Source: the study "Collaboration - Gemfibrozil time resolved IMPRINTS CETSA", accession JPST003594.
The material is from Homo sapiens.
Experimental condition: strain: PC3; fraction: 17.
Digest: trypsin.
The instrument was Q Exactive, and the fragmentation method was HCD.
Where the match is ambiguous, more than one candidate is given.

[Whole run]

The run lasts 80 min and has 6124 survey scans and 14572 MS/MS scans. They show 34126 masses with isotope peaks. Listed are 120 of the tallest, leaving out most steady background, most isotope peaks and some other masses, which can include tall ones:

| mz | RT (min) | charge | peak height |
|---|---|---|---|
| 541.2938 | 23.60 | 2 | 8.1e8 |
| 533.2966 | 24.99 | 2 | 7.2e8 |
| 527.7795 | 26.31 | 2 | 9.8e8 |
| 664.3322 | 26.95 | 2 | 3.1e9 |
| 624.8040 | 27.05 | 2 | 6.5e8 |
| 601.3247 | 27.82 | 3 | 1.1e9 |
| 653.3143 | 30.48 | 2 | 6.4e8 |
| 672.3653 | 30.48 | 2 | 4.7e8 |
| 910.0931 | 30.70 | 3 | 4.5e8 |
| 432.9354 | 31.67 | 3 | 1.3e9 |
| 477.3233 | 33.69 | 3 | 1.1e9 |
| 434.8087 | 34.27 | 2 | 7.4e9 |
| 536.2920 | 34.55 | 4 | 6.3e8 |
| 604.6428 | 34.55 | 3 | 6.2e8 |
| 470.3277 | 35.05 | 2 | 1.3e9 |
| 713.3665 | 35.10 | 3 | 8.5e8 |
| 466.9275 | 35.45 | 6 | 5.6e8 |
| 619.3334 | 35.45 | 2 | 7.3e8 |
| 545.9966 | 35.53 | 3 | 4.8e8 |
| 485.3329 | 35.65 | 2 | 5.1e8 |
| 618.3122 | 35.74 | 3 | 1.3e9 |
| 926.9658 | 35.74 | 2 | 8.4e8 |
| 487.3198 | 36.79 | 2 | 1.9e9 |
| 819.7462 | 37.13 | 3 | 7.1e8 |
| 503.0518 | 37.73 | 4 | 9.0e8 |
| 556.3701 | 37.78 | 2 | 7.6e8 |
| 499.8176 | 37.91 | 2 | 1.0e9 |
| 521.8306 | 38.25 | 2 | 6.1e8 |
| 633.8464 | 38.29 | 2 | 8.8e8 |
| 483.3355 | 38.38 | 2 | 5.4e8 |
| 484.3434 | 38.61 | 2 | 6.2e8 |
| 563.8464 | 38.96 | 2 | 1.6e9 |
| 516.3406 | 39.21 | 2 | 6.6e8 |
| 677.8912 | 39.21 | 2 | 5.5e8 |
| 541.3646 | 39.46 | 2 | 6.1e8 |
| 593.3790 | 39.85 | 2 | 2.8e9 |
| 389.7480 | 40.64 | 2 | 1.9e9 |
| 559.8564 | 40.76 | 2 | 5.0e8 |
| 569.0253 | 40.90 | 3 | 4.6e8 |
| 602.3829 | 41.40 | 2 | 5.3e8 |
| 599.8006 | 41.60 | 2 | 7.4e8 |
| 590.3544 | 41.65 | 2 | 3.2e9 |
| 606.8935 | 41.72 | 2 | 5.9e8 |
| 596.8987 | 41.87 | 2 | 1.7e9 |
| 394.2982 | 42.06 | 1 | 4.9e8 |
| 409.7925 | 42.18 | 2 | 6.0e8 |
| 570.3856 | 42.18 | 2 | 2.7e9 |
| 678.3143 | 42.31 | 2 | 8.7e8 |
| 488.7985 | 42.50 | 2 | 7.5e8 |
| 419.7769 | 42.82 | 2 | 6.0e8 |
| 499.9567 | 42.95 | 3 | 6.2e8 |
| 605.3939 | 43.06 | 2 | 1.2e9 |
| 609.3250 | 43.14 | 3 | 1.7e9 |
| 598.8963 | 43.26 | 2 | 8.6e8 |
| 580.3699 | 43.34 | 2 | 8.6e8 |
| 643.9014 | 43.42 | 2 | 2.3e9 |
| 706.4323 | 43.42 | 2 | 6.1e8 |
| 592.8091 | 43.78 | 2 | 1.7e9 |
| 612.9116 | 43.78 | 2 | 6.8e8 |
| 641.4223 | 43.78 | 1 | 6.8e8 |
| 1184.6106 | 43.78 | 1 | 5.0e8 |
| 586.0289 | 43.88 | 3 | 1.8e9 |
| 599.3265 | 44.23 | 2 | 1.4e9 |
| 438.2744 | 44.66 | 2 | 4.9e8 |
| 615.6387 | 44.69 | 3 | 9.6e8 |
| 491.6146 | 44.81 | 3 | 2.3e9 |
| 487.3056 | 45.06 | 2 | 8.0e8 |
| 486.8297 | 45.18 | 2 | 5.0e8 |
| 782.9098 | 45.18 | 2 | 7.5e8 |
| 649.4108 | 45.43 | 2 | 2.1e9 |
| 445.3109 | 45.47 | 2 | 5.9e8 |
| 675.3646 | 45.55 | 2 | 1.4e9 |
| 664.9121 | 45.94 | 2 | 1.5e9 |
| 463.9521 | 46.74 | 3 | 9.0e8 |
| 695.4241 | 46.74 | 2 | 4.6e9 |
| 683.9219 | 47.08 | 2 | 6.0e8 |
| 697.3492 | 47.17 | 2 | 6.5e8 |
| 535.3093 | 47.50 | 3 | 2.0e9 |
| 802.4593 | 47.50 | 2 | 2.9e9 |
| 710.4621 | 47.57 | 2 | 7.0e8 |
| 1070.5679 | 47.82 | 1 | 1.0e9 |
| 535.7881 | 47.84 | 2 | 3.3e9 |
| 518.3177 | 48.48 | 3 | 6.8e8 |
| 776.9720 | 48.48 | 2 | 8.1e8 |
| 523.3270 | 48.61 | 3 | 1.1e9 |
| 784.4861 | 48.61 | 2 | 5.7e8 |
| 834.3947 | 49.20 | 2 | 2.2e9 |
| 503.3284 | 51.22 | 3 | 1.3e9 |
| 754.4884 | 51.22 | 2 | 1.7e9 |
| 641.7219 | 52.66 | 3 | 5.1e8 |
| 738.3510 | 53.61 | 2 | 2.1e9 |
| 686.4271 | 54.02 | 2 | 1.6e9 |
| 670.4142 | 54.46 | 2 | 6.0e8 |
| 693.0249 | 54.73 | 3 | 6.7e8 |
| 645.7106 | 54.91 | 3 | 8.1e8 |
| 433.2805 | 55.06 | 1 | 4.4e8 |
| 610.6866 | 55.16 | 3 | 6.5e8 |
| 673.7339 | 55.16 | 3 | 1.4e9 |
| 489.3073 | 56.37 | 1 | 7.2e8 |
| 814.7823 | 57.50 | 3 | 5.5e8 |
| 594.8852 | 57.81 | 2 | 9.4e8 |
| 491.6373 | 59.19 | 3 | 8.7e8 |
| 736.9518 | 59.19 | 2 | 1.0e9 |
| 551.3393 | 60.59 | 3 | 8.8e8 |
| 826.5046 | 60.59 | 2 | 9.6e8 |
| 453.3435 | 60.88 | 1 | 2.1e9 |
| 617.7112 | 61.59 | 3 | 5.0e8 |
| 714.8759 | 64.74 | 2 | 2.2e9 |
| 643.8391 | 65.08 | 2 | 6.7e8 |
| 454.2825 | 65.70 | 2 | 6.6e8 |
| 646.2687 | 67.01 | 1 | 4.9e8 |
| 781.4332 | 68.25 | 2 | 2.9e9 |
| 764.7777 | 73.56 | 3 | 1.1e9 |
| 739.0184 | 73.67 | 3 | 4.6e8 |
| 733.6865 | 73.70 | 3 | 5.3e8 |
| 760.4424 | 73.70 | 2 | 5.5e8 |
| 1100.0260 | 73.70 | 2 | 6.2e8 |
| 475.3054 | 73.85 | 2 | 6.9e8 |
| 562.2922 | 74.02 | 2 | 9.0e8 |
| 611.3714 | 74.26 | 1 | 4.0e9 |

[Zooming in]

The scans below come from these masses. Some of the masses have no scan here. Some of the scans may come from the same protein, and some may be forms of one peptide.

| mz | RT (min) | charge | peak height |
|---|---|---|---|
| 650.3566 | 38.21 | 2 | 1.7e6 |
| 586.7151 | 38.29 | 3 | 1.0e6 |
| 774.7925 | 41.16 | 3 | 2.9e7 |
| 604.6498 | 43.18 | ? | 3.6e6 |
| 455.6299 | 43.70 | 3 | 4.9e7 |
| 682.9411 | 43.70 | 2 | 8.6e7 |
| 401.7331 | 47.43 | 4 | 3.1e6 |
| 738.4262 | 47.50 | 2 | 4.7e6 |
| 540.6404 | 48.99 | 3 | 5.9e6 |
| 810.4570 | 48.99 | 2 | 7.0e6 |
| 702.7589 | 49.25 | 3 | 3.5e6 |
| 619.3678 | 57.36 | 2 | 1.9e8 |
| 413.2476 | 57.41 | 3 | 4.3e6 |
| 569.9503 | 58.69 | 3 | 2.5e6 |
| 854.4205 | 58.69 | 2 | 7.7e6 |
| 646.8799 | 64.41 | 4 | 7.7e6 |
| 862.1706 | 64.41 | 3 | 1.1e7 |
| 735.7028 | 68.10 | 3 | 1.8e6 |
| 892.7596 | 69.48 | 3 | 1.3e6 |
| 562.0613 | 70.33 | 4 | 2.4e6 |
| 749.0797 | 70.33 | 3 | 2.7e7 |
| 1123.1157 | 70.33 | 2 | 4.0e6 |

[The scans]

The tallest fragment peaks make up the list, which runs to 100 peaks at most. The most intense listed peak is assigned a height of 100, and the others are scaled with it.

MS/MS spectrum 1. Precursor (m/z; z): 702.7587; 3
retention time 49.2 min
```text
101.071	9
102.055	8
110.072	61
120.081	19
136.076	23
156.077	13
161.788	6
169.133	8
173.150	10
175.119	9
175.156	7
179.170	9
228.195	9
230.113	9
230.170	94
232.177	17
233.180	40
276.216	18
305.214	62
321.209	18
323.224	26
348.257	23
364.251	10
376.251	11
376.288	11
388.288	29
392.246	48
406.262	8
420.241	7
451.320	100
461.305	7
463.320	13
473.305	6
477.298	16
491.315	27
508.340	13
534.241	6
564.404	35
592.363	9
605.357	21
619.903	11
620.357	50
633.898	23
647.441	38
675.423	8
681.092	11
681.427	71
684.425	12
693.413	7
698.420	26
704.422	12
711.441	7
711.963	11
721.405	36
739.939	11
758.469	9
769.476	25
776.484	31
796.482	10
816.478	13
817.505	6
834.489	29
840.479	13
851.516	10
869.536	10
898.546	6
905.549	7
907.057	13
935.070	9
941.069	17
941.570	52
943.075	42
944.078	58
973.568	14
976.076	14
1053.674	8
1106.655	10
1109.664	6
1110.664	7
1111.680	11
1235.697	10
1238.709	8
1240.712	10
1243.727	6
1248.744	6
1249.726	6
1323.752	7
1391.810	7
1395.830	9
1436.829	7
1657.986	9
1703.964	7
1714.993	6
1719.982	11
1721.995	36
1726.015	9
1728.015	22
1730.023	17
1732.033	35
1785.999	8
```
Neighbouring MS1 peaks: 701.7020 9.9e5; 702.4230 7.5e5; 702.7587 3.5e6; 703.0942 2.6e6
Best hit: (tmtpro)-SVETLK(tmtpro)EM(ox)IK(tmtpro), 99%
Fragment assignments:
102.055: Imm-E
305.214: intact tag
364.251: a1
392.246: b1
451.320: y1
463.320: a2
473.305: b2-18
491.315: b2
564.404: y2
592.363: a3
620.357: b3
633.898: b6^2
647.441: y3-64
681.427: precursor-64^3
693.413: a4
698.420: b7^2
711.441: y3
721.405: b4
776.484: y4-64
816.478: b5-18
834.489: b5
840.479: y4
1395.830: b7

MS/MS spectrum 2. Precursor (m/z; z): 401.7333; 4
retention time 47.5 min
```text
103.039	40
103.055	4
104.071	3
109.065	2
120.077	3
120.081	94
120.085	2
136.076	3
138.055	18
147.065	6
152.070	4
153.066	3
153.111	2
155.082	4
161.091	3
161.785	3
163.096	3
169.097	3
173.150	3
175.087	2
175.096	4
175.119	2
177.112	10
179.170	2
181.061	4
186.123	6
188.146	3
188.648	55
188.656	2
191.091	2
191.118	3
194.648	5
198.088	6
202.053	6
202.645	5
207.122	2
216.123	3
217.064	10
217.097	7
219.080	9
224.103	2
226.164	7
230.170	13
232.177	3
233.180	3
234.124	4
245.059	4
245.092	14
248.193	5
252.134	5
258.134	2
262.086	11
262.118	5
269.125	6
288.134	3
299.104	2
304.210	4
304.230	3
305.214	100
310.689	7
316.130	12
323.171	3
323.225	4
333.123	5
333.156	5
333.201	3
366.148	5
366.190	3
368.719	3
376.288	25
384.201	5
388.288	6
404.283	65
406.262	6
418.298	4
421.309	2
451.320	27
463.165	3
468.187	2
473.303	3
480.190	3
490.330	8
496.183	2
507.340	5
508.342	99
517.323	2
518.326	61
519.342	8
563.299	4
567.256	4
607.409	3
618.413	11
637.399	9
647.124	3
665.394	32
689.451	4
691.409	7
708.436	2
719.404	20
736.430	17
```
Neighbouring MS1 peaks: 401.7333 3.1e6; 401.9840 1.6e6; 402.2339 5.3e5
Best hit: (tmtpro)-VNFAM(ox)NVGK(tmtpro), 99%
Fragment assignments:
120.081: Imm-F
219.080: int AM(ox)
226.164: y1^2
234.124: int NF-28
262.086: int M(ox)N
262.118: int NF
304.210: y3^2
305.214: intact tag
333.123: int AM(ox)N
333.156: int NFA
366.148: int FAM(ox)
376.288: a1
404.283: b1
451.320: y1
480.190: int NFAM(ox)
490.330: a2
508.342: y2
518.326: b2
607.409: y3
637.399: a3
665.394: b3
708.436: a4
719.404: b4-17
736.430: b4

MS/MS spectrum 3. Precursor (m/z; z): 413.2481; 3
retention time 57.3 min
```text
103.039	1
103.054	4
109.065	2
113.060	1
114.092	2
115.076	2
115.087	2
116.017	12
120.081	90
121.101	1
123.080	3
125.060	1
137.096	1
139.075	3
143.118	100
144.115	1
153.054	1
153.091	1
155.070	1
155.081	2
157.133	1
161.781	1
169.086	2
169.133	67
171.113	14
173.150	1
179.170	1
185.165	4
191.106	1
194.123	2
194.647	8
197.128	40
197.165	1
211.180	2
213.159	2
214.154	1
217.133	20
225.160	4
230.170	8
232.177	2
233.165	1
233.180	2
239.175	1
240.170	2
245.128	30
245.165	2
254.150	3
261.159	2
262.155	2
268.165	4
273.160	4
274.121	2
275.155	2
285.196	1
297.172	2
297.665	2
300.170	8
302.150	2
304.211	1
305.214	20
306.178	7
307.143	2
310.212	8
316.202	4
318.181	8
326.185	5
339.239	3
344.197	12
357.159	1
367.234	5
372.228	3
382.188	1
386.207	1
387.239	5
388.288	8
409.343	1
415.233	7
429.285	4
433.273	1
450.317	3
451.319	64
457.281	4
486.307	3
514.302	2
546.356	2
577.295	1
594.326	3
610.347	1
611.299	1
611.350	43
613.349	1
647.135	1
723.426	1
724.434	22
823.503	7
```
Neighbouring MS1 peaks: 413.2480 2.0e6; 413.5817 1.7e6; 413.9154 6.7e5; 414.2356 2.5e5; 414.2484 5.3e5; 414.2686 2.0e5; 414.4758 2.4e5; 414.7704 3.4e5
Best hit: GIFPVLC(cam)K(tmtpro), 99%
Fragment assignments:
120.081: Imm-F
143.118: a2
169.133: int PV-28
171.113: b2
185.165: int VL-28
197.128: int PV
213.159: int VL
217.133: int FP-28
233.165: int IF-28
245.128: int FP
261.159: int IF
274.121: int LC(cam)
297.665: y2-17^2
300.170: b3-18
305.214: intact tag
306.178: y2^2
310.212: int PVL
318.181: b3
344.197: int FPV
387.239: a4
415.233: b4
451.319: y1
457.281: int IFPV
486.307: a5
514.302: b5
594.326: y2-17
611.350: y2
724.434: y3
823.503: y4

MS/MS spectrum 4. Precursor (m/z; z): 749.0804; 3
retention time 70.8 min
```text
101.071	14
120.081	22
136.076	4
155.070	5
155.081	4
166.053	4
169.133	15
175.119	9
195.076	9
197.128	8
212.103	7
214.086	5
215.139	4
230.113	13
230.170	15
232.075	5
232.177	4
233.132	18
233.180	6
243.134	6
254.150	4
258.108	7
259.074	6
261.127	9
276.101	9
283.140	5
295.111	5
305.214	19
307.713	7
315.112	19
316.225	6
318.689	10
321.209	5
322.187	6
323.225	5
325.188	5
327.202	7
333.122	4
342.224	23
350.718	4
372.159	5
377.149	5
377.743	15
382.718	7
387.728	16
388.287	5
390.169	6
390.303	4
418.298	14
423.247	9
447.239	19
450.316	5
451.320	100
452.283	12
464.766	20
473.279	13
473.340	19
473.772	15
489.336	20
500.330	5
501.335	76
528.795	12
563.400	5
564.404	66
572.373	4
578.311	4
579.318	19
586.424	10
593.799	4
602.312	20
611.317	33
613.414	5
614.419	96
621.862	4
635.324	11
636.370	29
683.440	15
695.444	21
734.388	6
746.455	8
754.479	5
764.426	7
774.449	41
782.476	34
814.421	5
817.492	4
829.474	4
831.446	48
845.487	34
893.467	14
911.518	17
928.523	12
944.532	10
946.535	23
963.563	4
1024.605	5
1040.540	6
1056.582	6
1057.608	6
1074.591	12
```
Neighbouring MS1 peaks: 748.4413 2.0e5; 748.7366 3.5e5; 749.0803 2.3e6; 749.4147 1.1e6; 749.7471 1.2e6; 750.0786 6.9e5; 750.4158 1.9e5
Best hit: (tmtpro)-PVIC(cam)ATQM(ox)LESMIK(tmtpro), 99%
Fragment assignments:
101.071: Imm-Q
212.103: int TQ-18
215.139: int LE-28
230.113: int TQ
232.075: int C(cam)A
233.132: int M(ox)L-28
243.134: int LE
261.127: int M(ox)L
276.101: int QM(ox)
305.214: intact tag
315.112: int C(cam)AT-18
333.122: int C(cam)AT
372.159: int M(ox)LE-18
377.149: int TQM(ox)
390.169: int M(ox)LE
451.320: y1
473.340: a2
501.335: b2
564.404: y2
586.424: a3
614.419: b3
695.444: y3
746.455: a4
774.449: b4
782.476: y4
817.492: a5
845.487: b5
911.518: y5
928.523: b6-18
946.535: b6
1024.605: y6
1056.582: b7-18
1074.591: b7

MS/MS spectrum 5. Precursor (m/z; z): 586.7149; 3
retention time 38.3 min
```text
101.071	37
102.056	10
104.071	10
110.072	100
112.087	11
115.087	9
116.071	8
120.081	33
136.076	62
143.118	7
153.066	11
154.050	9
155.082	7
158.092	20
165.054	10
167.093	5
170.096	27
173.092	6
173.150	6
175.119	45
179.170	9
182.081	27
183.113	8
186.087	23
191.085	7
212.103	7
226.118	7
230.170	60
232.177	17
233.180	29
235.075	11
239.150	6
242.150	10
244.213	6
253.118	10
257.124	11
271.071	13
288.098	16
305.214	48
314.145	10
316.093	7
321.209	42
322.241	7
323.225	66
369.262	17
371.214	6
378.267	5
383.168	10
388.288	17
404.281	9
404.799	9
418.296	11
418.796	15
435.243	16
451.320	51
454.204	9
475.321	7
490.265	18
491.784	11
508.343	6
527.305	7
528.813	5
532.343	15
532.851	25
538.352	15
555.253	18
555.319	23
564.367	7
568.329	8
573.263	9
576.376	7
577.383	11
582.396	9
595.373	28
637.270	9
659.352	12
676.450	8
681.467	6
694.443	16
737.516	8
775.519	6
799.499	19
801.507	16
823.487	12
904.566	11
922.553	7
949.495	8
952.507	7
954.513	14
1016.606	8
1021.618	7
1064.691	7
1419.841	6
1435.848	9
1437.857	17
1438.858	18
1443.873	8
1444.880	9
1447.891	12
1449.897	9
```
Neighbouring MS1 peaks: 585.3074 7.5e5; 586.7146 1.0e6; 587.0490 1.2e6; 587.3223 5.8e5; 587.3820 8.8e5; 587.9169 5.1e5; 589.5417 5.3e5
Best hit: (tmtpro)-K(tmtpro)VVEVGSK(tmtpro), 90%
Fragment assignments:
102.056: Imm-E
305.214: intact tag
369.262: b1^2
418.796: b2^2
451.320: y1
532.851: b4^2
538.352: y2
595.373: y3
694.443: y4
737.516: b1
823.487: y5
922.553: y6
1021.618: y7
1064.691: b4

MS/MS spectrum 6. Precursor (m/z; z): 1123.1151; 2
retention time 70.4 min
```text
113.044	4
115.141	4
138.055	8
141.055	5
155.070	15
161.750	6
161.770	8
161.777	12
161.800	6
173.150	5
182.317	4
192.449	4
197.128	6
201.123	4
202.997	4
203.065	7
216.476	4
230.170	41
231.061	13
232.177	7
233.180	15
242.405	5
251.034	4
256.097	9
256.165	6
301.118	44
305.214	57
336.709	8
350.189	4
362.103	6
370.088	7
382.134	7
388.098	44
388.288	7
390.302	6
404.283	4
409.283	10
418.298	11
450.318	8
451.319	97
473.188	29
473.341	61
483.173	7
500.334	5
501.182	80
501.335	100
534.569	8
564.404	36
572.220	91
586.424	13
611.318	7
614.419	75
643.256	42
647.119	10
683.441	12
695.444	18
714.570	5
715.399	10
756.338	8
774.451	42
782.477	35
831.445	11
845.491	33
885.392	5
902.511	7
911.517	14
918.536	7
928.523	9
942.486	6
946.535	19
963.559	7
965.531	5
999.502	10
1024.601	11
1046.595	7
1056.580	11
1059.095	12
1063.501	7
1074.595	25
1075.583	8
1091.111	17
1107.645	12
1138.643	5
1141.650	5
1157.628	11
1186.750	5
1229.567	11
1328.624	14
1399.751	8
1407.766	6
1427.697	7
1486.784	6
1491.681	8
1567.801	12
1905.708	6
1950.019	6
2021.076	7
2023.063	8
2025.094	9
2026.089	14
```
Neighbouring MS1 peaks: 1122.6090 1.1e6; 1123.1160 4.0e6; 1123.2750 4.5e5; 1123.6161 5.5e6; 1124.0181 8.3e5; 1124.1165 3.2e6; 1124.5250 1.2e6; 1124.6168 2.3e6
The same neutral mass as scan 4, in a different charge state and at about the same time. Recurring here: scan 4's b6, b7, y1, y2, y3, y4, y5 and y6.
Best hit: (tmtpro)-PVIC(cam)ATQM(ox)LESMIK(tmtpro), 99%
Fragment assignments:
305.214: intact tag
451.319: y1
473.341: a2
501.335: b2
564.404: y2
586.424: a3
614.419: b3
695.444: y3
774.451: b4
782.477: y4
845.491: b5
911.517: y5
918.536: a6
928.523: b6-18
946.535: b6
1024.601: y6
1046.595: a7
1056.580: b7-18
1074.595: b7
1091.111: precursor-64^2
1107.645: y7-64
1157.628: b8-64
1399.751: b10-64
1486.784: b11-64

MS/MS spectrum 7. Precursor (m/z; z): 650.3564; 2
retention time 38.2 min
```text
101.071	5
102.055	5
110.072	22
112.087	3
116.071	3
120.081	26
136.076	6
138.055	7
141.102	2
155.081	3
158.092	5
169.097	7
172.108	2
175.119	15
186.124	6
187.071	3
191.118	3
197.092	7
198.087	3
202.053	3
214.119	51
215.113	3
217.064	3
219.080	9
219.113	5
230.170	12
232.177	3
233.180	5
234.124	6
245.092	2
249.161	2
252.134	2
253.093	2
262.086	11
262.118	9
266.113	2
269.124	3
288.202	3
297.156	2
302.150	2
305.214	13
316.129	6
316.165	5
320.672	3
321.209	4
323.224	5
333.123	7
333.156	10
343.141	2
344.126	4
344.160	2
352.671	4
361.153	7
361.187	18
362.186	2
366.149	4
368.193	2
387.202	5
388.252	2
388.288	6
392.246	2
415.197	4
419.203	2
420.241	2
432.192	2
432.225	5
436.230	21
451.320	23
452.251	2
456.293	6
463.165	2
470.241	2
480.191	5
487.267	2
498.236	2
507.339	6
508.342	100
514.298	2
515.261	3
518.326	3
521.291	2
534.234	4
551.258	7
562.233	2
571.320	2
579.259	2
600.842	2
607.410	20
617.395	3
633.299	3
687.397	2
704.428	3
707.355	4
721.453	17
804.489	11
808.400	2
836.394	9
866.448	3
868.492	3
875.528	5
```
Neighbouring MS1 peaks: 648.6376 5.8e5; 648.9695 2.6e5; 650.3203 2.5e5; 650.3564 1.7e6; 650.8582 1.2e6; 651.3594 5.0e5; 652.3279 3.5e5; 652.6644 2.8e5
Relative to scan 2, this peptide measures about 304.21 Da lighter. The peaks in common include scan 2's y1, y2 and y3. Moved by the same mass: that scan's b2 to 214.119, b3 to 361.187, b4 to 432.225.
Best hit: VNFAM(ox)NVGK(tmtpro), 99%
Fragment assignments:
120.081: Imm-F
186.124: a2
191.118: int FA-28
197.092: b2-17
214.119: b2
219.080: int AM(ox)
219.113: int FA
234.124: int NF-28
262.086: int M(ox)N
262.118: int NF
305.214: intact tag
333.123: int AM(ox)N
333.156: int NFA
344.160: b3-17
361.153: int M(ox)NV
361.187: b3
366.149: int FAM(ox)
415.197: b4-17
432.192: int AM(ox)NV
432.225: b4
451.320: y1
480.191: int NFAM(ox)
508.342: y2
515.261: b5-64
562.233: b5-17
579.259: b5
607.410: y3
704.428: y4-17
721.453: y4
804.489: y5-64
868.492: y5
875.528: y6-64

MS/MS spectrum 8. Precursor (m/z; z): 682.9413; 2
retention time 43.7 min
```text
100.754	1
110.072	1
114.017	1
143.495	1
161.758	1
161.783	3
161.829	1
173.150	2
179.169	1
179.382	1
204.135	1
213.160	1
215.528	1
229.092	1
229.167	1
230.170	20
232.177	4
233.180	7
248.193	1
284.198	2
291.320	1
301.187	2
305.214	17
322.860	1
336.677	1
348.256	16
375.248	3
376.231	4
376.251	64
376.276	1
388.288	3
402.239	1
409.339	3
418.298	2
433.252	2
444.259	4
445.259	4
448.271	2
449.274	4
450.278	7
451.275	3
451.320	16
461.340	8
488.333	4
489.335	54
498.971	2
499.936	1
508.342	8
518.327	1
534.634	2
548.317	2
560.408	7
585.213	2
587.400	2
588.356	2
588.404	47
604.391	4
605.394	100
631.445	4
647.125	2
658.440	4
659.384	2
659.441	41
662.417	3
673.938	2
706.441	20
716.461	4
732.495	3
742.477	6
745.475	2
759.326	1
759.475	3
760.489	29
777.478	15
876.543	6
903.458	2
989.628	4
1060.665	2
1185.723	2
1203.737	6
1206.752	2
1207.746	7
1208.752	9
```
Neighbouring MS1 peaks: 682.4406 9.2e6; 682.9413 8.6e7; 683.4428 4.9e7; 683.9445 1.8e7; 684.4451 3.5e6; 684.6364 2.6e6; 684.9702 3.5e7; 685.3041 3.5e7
Best hit: (tmtpro)-ALVATPGK(tmtpro), 99%
Fragment assignments:
213.160: int LV
284.198: int LVA
305.214: intact tag
348.256: a1
376.251: b1
451.320: y1
461.340: a2
489.335: b2
508.342: y2
560.408: a3
588.404: b3
605.394: y3
631.445: a4
659.441: b4
673.938: precursor-18^2
706.441: y4
732.495: a5
742.477: b5-18
760.489: b5
777.478: y5
876.543: y6
989.628: y7

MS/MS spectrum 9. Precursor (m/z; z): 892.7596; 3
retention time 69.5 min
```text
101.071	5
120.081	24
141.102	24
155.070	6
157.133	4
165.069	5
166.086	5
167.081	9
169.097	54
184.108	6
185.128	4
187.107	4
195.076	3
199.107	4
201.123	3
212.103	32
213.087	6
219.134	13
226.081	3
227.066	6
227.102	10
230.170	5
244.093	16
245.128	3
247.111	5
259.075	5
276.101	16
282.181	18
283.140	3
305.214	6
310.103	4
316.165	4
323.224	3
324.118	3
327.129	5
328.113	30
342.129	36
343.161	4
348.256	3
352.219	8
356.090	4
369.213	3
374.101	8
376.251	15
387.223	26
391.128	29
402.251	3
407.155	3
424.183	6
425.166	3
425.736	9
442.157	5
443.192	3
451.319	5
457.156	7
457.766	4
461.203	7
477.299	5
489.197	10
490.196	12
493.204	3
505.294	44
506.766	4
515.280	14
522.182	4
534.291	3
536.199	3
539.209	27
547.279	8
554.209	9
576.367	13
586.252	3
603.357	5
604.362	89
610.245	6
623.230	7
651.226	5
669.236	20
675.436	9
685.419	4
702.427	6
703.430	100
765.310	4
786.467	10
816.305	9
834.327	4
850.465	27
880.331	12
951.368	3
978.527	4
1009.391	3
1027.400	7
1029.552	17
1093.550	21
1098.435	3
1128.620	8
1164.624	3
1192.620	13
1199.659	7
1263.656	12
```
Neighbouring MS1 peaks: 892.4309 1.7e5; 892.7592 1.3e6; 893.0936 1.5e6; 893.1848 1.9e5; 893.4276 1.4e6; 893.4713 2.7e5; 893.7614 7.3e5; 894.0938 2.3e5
Best hit: (tmtpro)-AEVVM(ox)QDVAPNPDDPEDFPALS, 99%
Fragment assignments:
101.071: Imm-Q
120.081: Imm-F
201.123: y2-18
219.134: y2
282.181: int PAL
283.140: int APN
305.214: intact tag
316.165: int FPA
324.118: int DPE-18
327.129: int NPD
328.113: int PDD
342.129: int DPE
343.161: int QDV
348.256: a1
369.213: y4-18
376.251: b1
387.223: y4
391.128: int M(ox)QD
424.183: int PNPD
425.166: int PDDP
442.157: int NPDD
457.156: int DDPE
477.299: a2
489.197: int PEDF
490.196: int VM(ox)QD
505.294: b2
534.291: y5
539.209: int PNPDD
554.209: int PDDPE
576.367: a3
586.252: int PEDFP
604.362: b3
669.236: int PDDPED
675.436: a4
685.419: b4-18
703.430: b4
786.467: b5-64
850.465: b5
978.527: b6
1029.552: b7-64
1093.550: b7
1128.620: b8-64
1164.624: a8
1192.620: b8
1199.659: b9-64
1263.656: b9

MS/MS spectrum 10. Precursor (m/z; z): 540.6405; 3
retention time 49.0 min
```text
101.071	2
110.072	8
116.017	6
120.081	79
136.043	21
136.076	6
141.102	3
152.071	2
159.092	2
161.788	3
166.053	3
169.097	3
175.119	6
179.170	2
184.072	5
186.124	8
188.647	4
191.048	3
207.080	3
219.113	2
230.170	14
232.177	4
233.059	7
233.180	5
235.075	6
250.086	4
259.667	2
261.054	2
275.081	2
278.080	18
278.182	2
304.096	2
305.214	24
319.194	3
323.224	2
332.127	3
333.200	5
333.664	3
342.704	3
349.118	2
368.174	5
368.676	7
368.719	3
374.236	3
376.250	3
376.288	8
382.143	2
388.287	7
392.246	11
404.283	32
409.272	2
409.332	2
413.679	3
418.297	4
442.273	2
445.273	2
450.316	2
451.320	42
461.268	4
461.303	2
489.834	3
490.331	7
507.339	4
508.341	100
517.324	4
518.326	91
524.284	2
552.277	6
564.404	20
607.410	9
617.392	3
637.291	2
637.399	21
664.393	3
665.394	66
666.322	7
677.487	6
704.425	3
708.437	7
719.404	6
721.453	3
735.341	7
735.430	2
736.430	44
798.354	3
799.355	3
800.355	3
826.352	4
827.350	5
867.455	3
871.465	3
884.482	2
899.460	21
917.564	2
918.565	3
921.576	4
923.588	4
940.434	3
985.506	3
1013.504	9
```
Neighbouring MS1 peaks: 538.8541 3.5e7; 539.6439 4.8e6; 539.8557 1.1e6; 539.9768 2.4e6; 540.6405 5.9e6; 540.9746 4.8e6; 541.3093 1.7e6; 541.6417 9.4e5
Compared with scan 2, this peptide measures about 16.00 Da heavier. The peaks in common include that scan's b1, b2, b3, b4, y1, y2 and y3.
Best hit: (tmtpro)-VNFAM(diox)NVGK(tmtpro), 90%
Fragment assignments:
120.081: Imm-F
207.080: int AM(diox)-28
219.113: int FA
235.075: int AM(diox)
250.086: int M(diox)N-28
278.080: int M(diox)N
305.214: intact tag
349.118: int AM(diox)N
376.288: a1
382.143: int FAM(diox)
404.283: b1
451.320: y1
490.331: a2
508.341: y2
518.326: b2
607.410: y3
637.399: a3
665.394: b3
704.425: y4-17
708.437: a4
719.404: b4-17
721.453: y4
736.430: b4
867.455: y5-17
871.465: a5
884.482: y5
899.460: b5
985.506: a6
1013.504: b6

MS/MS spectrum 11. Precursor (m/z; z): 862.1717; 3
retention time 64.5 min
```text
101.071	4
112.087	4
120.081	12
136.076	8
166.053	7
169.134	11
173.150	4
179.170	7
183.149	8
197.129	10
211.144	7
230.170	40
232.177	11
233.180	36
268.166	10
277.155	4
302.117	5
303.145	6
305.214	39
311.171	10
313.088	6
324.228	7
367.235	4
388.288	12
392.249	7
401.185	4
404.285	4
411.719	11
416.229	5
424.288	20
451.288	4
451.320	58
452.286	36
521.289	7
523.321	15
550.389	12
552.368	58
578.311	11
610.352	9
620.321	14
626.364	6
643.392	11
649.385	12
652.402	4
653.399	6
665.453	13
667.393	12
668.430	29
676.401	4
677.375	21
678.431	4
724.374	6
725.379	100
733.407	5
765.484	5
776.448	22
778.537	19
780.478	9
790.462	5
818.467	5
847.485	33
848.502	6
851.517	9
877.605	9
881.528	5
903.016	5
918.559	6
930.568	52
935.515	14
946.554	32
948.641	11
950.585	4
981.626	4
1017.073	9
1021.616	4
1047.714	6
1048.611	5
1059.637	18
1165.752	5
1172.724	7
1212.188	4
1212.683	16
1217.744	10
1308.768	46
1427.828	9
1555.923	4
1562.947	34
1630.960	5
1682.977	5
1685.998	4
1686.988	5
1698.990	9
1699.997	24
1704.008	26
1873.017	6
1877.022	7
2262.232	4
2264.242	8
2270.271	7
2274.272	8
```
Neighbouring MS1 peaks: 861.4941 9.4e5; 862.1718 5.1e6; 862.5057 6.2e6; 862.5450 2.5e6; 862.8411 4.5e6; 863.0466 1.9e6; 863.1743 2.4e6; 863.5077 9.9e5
Best hit: (tmtpro)-FASDPILYRPVAVALDTK(tmtpro), 99%
Fragment assignments:
112.087: Imm-R-17
120.081: Imm-F
136.076: Imm-Y
268.166: int PVA
305.214: intact tag
324.228: int PIL
367.235: int PVAV
424.288: a1
451.320: y1
452.286: b1
523.321: b2
552.368: y2
610.352: b3
643.392: int PILYR
649.385: y3-18
667.393: y3
725.379: b4
780.478: y4
851.517: y5
903.016: b14^2
930.568: y14^2
935.515: b6
950.585: y6
1017.073: b16^2
1021.616: y7
1217.744: y9

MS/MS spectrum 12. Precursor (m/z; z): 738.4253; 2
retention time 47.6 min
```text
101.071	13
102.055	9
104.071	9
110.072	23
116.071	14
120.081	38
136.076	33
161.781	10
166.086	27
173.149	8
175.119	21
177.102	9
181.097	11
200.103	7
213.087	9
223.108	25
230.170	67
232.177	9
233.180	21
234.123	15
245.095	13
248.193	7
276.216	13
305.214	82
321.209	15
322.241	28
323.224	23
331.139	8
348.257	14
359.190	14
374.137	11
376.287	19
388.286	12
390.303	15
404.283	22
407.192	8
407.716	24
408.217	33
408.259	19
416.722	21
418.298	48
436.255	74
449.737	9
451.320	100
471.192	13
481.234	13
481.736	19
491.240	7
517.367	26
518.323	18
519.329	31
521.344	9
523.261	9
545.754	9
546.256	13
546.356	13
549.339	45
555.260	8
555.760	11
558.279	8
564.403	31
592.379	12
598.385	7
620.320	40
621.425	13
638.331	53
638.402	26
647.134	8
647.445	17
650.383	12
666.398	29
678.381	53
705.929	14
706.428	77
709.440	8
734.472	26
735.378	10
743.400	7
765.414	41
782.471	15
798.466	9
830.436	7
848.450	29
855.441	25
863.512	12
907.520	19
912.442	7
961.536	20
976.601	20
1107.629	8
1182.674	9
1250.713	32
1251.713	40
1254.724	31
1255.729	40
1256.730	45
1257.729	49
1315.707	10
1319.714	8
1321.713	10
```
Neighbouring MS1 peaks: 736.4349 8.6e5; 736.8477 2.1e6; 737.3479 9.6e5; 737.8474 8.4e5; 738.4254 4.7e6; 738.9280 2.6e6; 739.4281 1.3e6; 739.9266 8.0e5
Best hit: (tmtpro)-MLESM(ox)IK(tmtpro), 99%
Fragment assignments:
102.055: Imm-E
305.214: intact tag
408.259: a1
436.255: b1
451.320: y1
521.344: a2
549.339: b2
564.403: y2
647.445: y3-64
650.383: a3
678.381: b3
706.428: precursor-64^2
734.472: y4-64
765.414: b4
798.466: y4
848.450: b5-64
863.512: y5-64
912.442: b5
961.536: b6-64
976.601: y6-64

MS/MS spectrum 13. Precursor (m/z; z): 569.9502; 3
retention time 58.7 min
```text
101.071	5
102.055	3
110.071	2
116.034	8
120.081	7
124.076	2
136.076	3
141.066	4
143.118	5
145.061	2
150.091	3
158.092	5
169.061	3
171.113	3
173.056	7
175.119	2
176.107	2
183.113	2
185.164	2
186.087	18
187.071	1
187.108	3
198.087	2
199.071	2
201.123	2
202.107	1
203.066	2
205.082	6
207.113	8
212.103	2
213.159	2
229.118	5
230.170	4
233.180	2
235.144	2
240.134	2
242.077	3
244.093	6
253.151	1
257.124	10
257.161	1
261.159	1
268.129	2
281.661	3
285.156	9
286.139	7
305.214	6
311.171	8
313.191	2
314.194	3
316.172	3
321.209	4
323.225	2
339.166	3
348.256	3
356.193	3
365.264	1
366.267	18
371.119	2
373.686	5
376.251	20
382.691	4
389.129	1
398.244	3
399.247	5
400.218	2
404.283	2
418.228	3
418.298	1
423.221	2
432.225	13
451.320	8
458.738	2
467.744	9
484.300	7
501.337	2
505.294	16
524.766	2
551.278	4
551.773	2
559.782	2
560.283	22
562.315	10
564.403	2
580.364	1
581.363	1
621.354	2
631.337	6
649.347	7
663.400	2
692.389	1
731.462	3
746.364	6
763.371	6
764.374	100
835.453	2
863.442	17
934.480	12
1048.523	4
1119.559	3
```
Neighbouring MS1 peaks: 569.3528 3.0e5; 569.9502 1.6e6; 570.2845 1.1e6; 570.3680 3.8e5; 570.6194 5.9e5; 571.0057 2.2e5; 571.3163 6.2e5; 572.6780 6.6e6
Best hit: (tmtpro)-AEGSDVANAVLDGAD, 99%
Fragment assignments:
102.055: Imm-E
116.034: y1-18
143.118: int VA-28
145.061: int GS
158.092: int AN-28
171.113: int VA
173.056: int DG
185.164: int VL-28
186.087: int AN
187.071: y2-18
201.123: int LD-28
203.066: int SD
205.082: y2
213.159: int VL
229.118: int LD
244.093: y3-18
257.124: int ANA
285.156: int VAN
286.139: int DVA
305.214: intact tag
348.256: a1
356.193: int VANA
376.251: b1
389.129: int EGSD
505.294: b2
562.315: b3
621.354: a4
631.337: b4-18
649.347: b4
746.364: b5-18
764.374: b5
835.453: a6
863.442: b6
934.480: b7
1048.523: b8
1119.559: b9

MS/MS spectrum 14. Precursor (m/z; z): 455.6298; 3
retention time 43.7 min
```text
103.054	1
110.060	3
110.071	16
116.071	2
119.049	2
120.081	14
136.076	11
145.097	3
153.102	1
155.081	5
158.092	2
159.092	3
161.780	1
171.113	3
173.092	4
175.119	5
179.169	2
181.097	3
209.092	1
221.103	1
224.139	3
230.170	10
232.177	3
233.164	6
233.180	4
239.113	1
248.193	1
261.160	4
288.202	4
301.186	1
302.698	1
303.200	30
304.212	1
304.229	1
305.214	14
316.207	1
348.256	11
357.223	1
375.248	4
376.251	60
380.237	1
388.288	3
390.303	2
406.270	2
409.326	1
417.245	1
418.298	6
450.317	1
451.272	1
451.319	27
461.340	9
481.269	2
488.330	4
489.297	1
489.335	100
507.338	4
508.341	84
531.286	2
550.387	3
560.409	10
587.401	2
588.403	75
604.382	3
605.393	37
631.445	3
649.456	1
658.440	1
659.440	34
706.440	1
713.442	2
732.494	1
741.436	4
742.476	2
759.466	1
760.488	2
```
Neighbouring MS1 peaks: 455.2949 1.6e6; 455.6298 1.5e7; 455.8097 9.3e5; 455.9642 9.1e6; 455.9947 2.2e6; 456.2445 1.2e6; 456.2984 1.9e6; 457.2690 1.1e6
Same neutral mass as scan 8, in a different charge state and at about the same time. Recurring here: that scan's b2, b3, b4, b5, y1, y2, y3 and y4.
Best hit: (tmtpro)-ALVATPGK(tmtpro), 99%
Fragment assignments:
145.097: int AT-28
155.081: int PG
171.113: int VA
173.092: int AT
303.200: y3^2
305.214: intact tag
348.256: a1
376.251: b1
380.237: y5-18^2
451.319: y1
461.340: a2
489.335: b2
508.341: y2
560.409: a3
588.403: b3
605.393: y3
631.445: a4
659.440: b4
706.440: y4
732.494: a5
742.476: b5-18
759.466: y5-18
760.488: b5

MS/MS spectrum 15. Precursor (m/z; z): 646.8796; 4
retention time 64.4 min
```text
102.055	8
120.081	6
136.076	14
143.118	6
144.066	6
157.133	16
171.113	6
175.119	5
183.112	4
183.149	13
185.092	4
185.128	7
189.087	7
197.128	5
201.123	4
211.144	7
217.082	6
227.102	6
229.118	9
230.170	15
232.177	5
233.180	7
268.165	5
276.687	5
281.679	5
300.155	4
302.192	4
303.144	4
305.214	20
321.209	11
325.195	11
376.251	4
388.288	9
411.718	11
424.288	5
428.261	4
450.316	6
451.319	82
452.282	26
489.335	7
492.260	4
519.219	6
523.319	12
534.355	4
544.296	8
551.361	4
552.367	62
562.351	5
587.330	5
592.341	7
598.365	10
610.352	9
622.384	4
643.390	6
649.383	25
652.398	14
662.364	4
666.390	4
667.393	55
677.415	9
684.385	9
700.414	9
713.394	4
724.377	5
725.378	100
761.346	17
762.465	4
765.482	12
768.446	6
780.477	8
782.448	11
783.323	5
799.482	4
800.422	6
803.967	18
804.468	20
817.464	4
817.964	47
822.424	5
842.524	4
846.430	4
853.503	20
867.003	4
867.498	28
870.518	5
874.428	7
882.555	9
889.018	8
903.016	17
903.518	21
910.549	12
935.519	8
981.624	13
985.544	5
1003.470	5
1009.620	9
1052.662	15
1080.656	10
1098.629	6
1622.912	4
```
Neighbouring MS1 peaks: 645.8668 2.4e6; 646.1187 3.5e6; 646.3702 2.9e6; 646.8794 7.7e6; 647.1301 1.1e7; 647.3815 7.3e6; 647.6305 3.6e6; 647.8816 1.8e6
Same neutral mass as scan 11, in a different charge state and at about the same time. Shared peaks include that scan's b3, b4, b6, b14^2, y1, y2, y3 and y4.
Best hit: (tmtpro)-FASDPILYRPVAVALDTK(tmtpro), 99%
Fragment assignments:
120.081: Imm-F
136.076: Imm-Y
143.118: int VA-28
157.133: int AL-28
171.113: int VA
183.149: int PI-28
185.128: int AL
189.087: int DT-28
197.128: int PV
201.123: int LD-28
211.144: int PI
217.082: int DT
229.118: int LD
268.165: int PVA
276.687: y2^2
300.155: int ALD
305.214: intact tag
325.195: y3-18^2
424.288: a1
451.319: y1
452.282: b1
523.319: b2
534.355: y2-18
552.367: y2
592.341: b3-18
610.352: b3
643.390: int PILYR
649.383: y3-18
667.393: y3
684.385: b9^2
725.378: b4
762.465: y4-18
780.477: y4
782.448: b11^2
817.964: b12^2
822.424: b5
867.498: b13^2
903.016: b14^2
903.518: b14^2+i
935.519: b6

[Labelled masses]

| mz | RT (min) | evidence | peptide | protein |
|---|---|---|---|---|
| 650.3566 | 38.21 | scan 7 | VNFAM(ox)NVGK(tmtpro) | PKM |
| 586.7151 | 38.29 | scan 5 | (tmtpro)-K(tmtpro)VVEVGSK(tmtpro) | PKM |
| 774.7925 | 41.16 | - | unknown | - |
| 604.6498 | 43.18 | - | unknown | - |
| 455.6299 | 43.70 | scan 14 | (tmtpro)-ALVATPGK(tmtpro) | NCL |
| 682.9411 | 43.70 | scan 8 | (tmtpro)-ALVATPGK(tmtpro) | NCL |
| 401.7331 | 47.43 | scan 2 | (tmtpro)-VNFAM(ox)NVGK(tmtpro) | PKM |
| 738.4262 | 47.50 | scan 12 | (tmtpro)-MLESM(ox)IK(tmtpro) | PKM |
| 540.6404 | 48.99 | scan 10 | (tmtpro)-VNFAM(diox)NVGK(tmtpro) | PKM |
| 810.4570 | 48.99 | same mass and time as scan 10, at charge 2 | (tmtpro)-VNFAM(diox)NVGK(tmtpro) | PKM |
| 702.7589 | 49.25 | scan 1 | (tmtpro)-SVETLK(tmtpro)EM(ox)IK(tmtpro) | PKM |
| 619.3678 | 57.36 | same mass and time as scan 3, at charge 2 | GIFPVLC(cam)K(tmtpro) | PKM |
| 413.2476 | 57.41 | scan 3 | GIFPVLC(cam)K(tmtpro) | PKM |
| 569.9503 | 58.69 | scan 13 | (tmtpro)-AEGSDVANAVLDGAD | PKM |
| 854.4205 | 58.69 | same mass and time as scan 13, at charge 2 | (tmtpro)-AEGSDVANAVLDGAD | PKM |
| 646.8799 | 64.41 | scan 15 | (tmtpro)-FASDPILYRPVAVALDTK(tmtpro) | PKM |
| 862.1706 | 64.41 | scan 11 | (tmtpro)-FASDPILYRPVAVALDTK(tmtpro) | PKM |
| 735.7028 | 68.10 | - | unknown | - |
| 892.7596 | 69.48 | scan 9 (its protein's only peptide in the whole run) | (tmtpro)-AEVVM(ox)QDVAPNPDDPEDFPALS | HABP4 (rests on one peptide) |
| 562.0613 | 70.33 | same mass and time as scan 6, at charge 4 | (tmtpro)-PVIC(cam)ATQM(ox)LESMIK(tmtpro) | PKM |
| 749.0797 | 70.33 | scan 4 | (tmtpro)-PVIC(cam)ATQM(ox)LESMIK(tmtpro) | PKM |
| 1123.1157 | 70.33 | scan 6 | (tmtpro)-PVIC(cam)ATQM(ox)LESMIK(tmtpro) | PKM |

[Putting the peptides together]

- Scans 1, 2, 3, 4, 5, 6, 7, 10, 11, 12, 13 and 15: 8 peptides of Pyruvate kinase PKM (PKM, P14618). These scans cover residues 57-66, 98-115, 166-173, 323-336, 343-357, 468-475 and 490-498 of its 531 residues.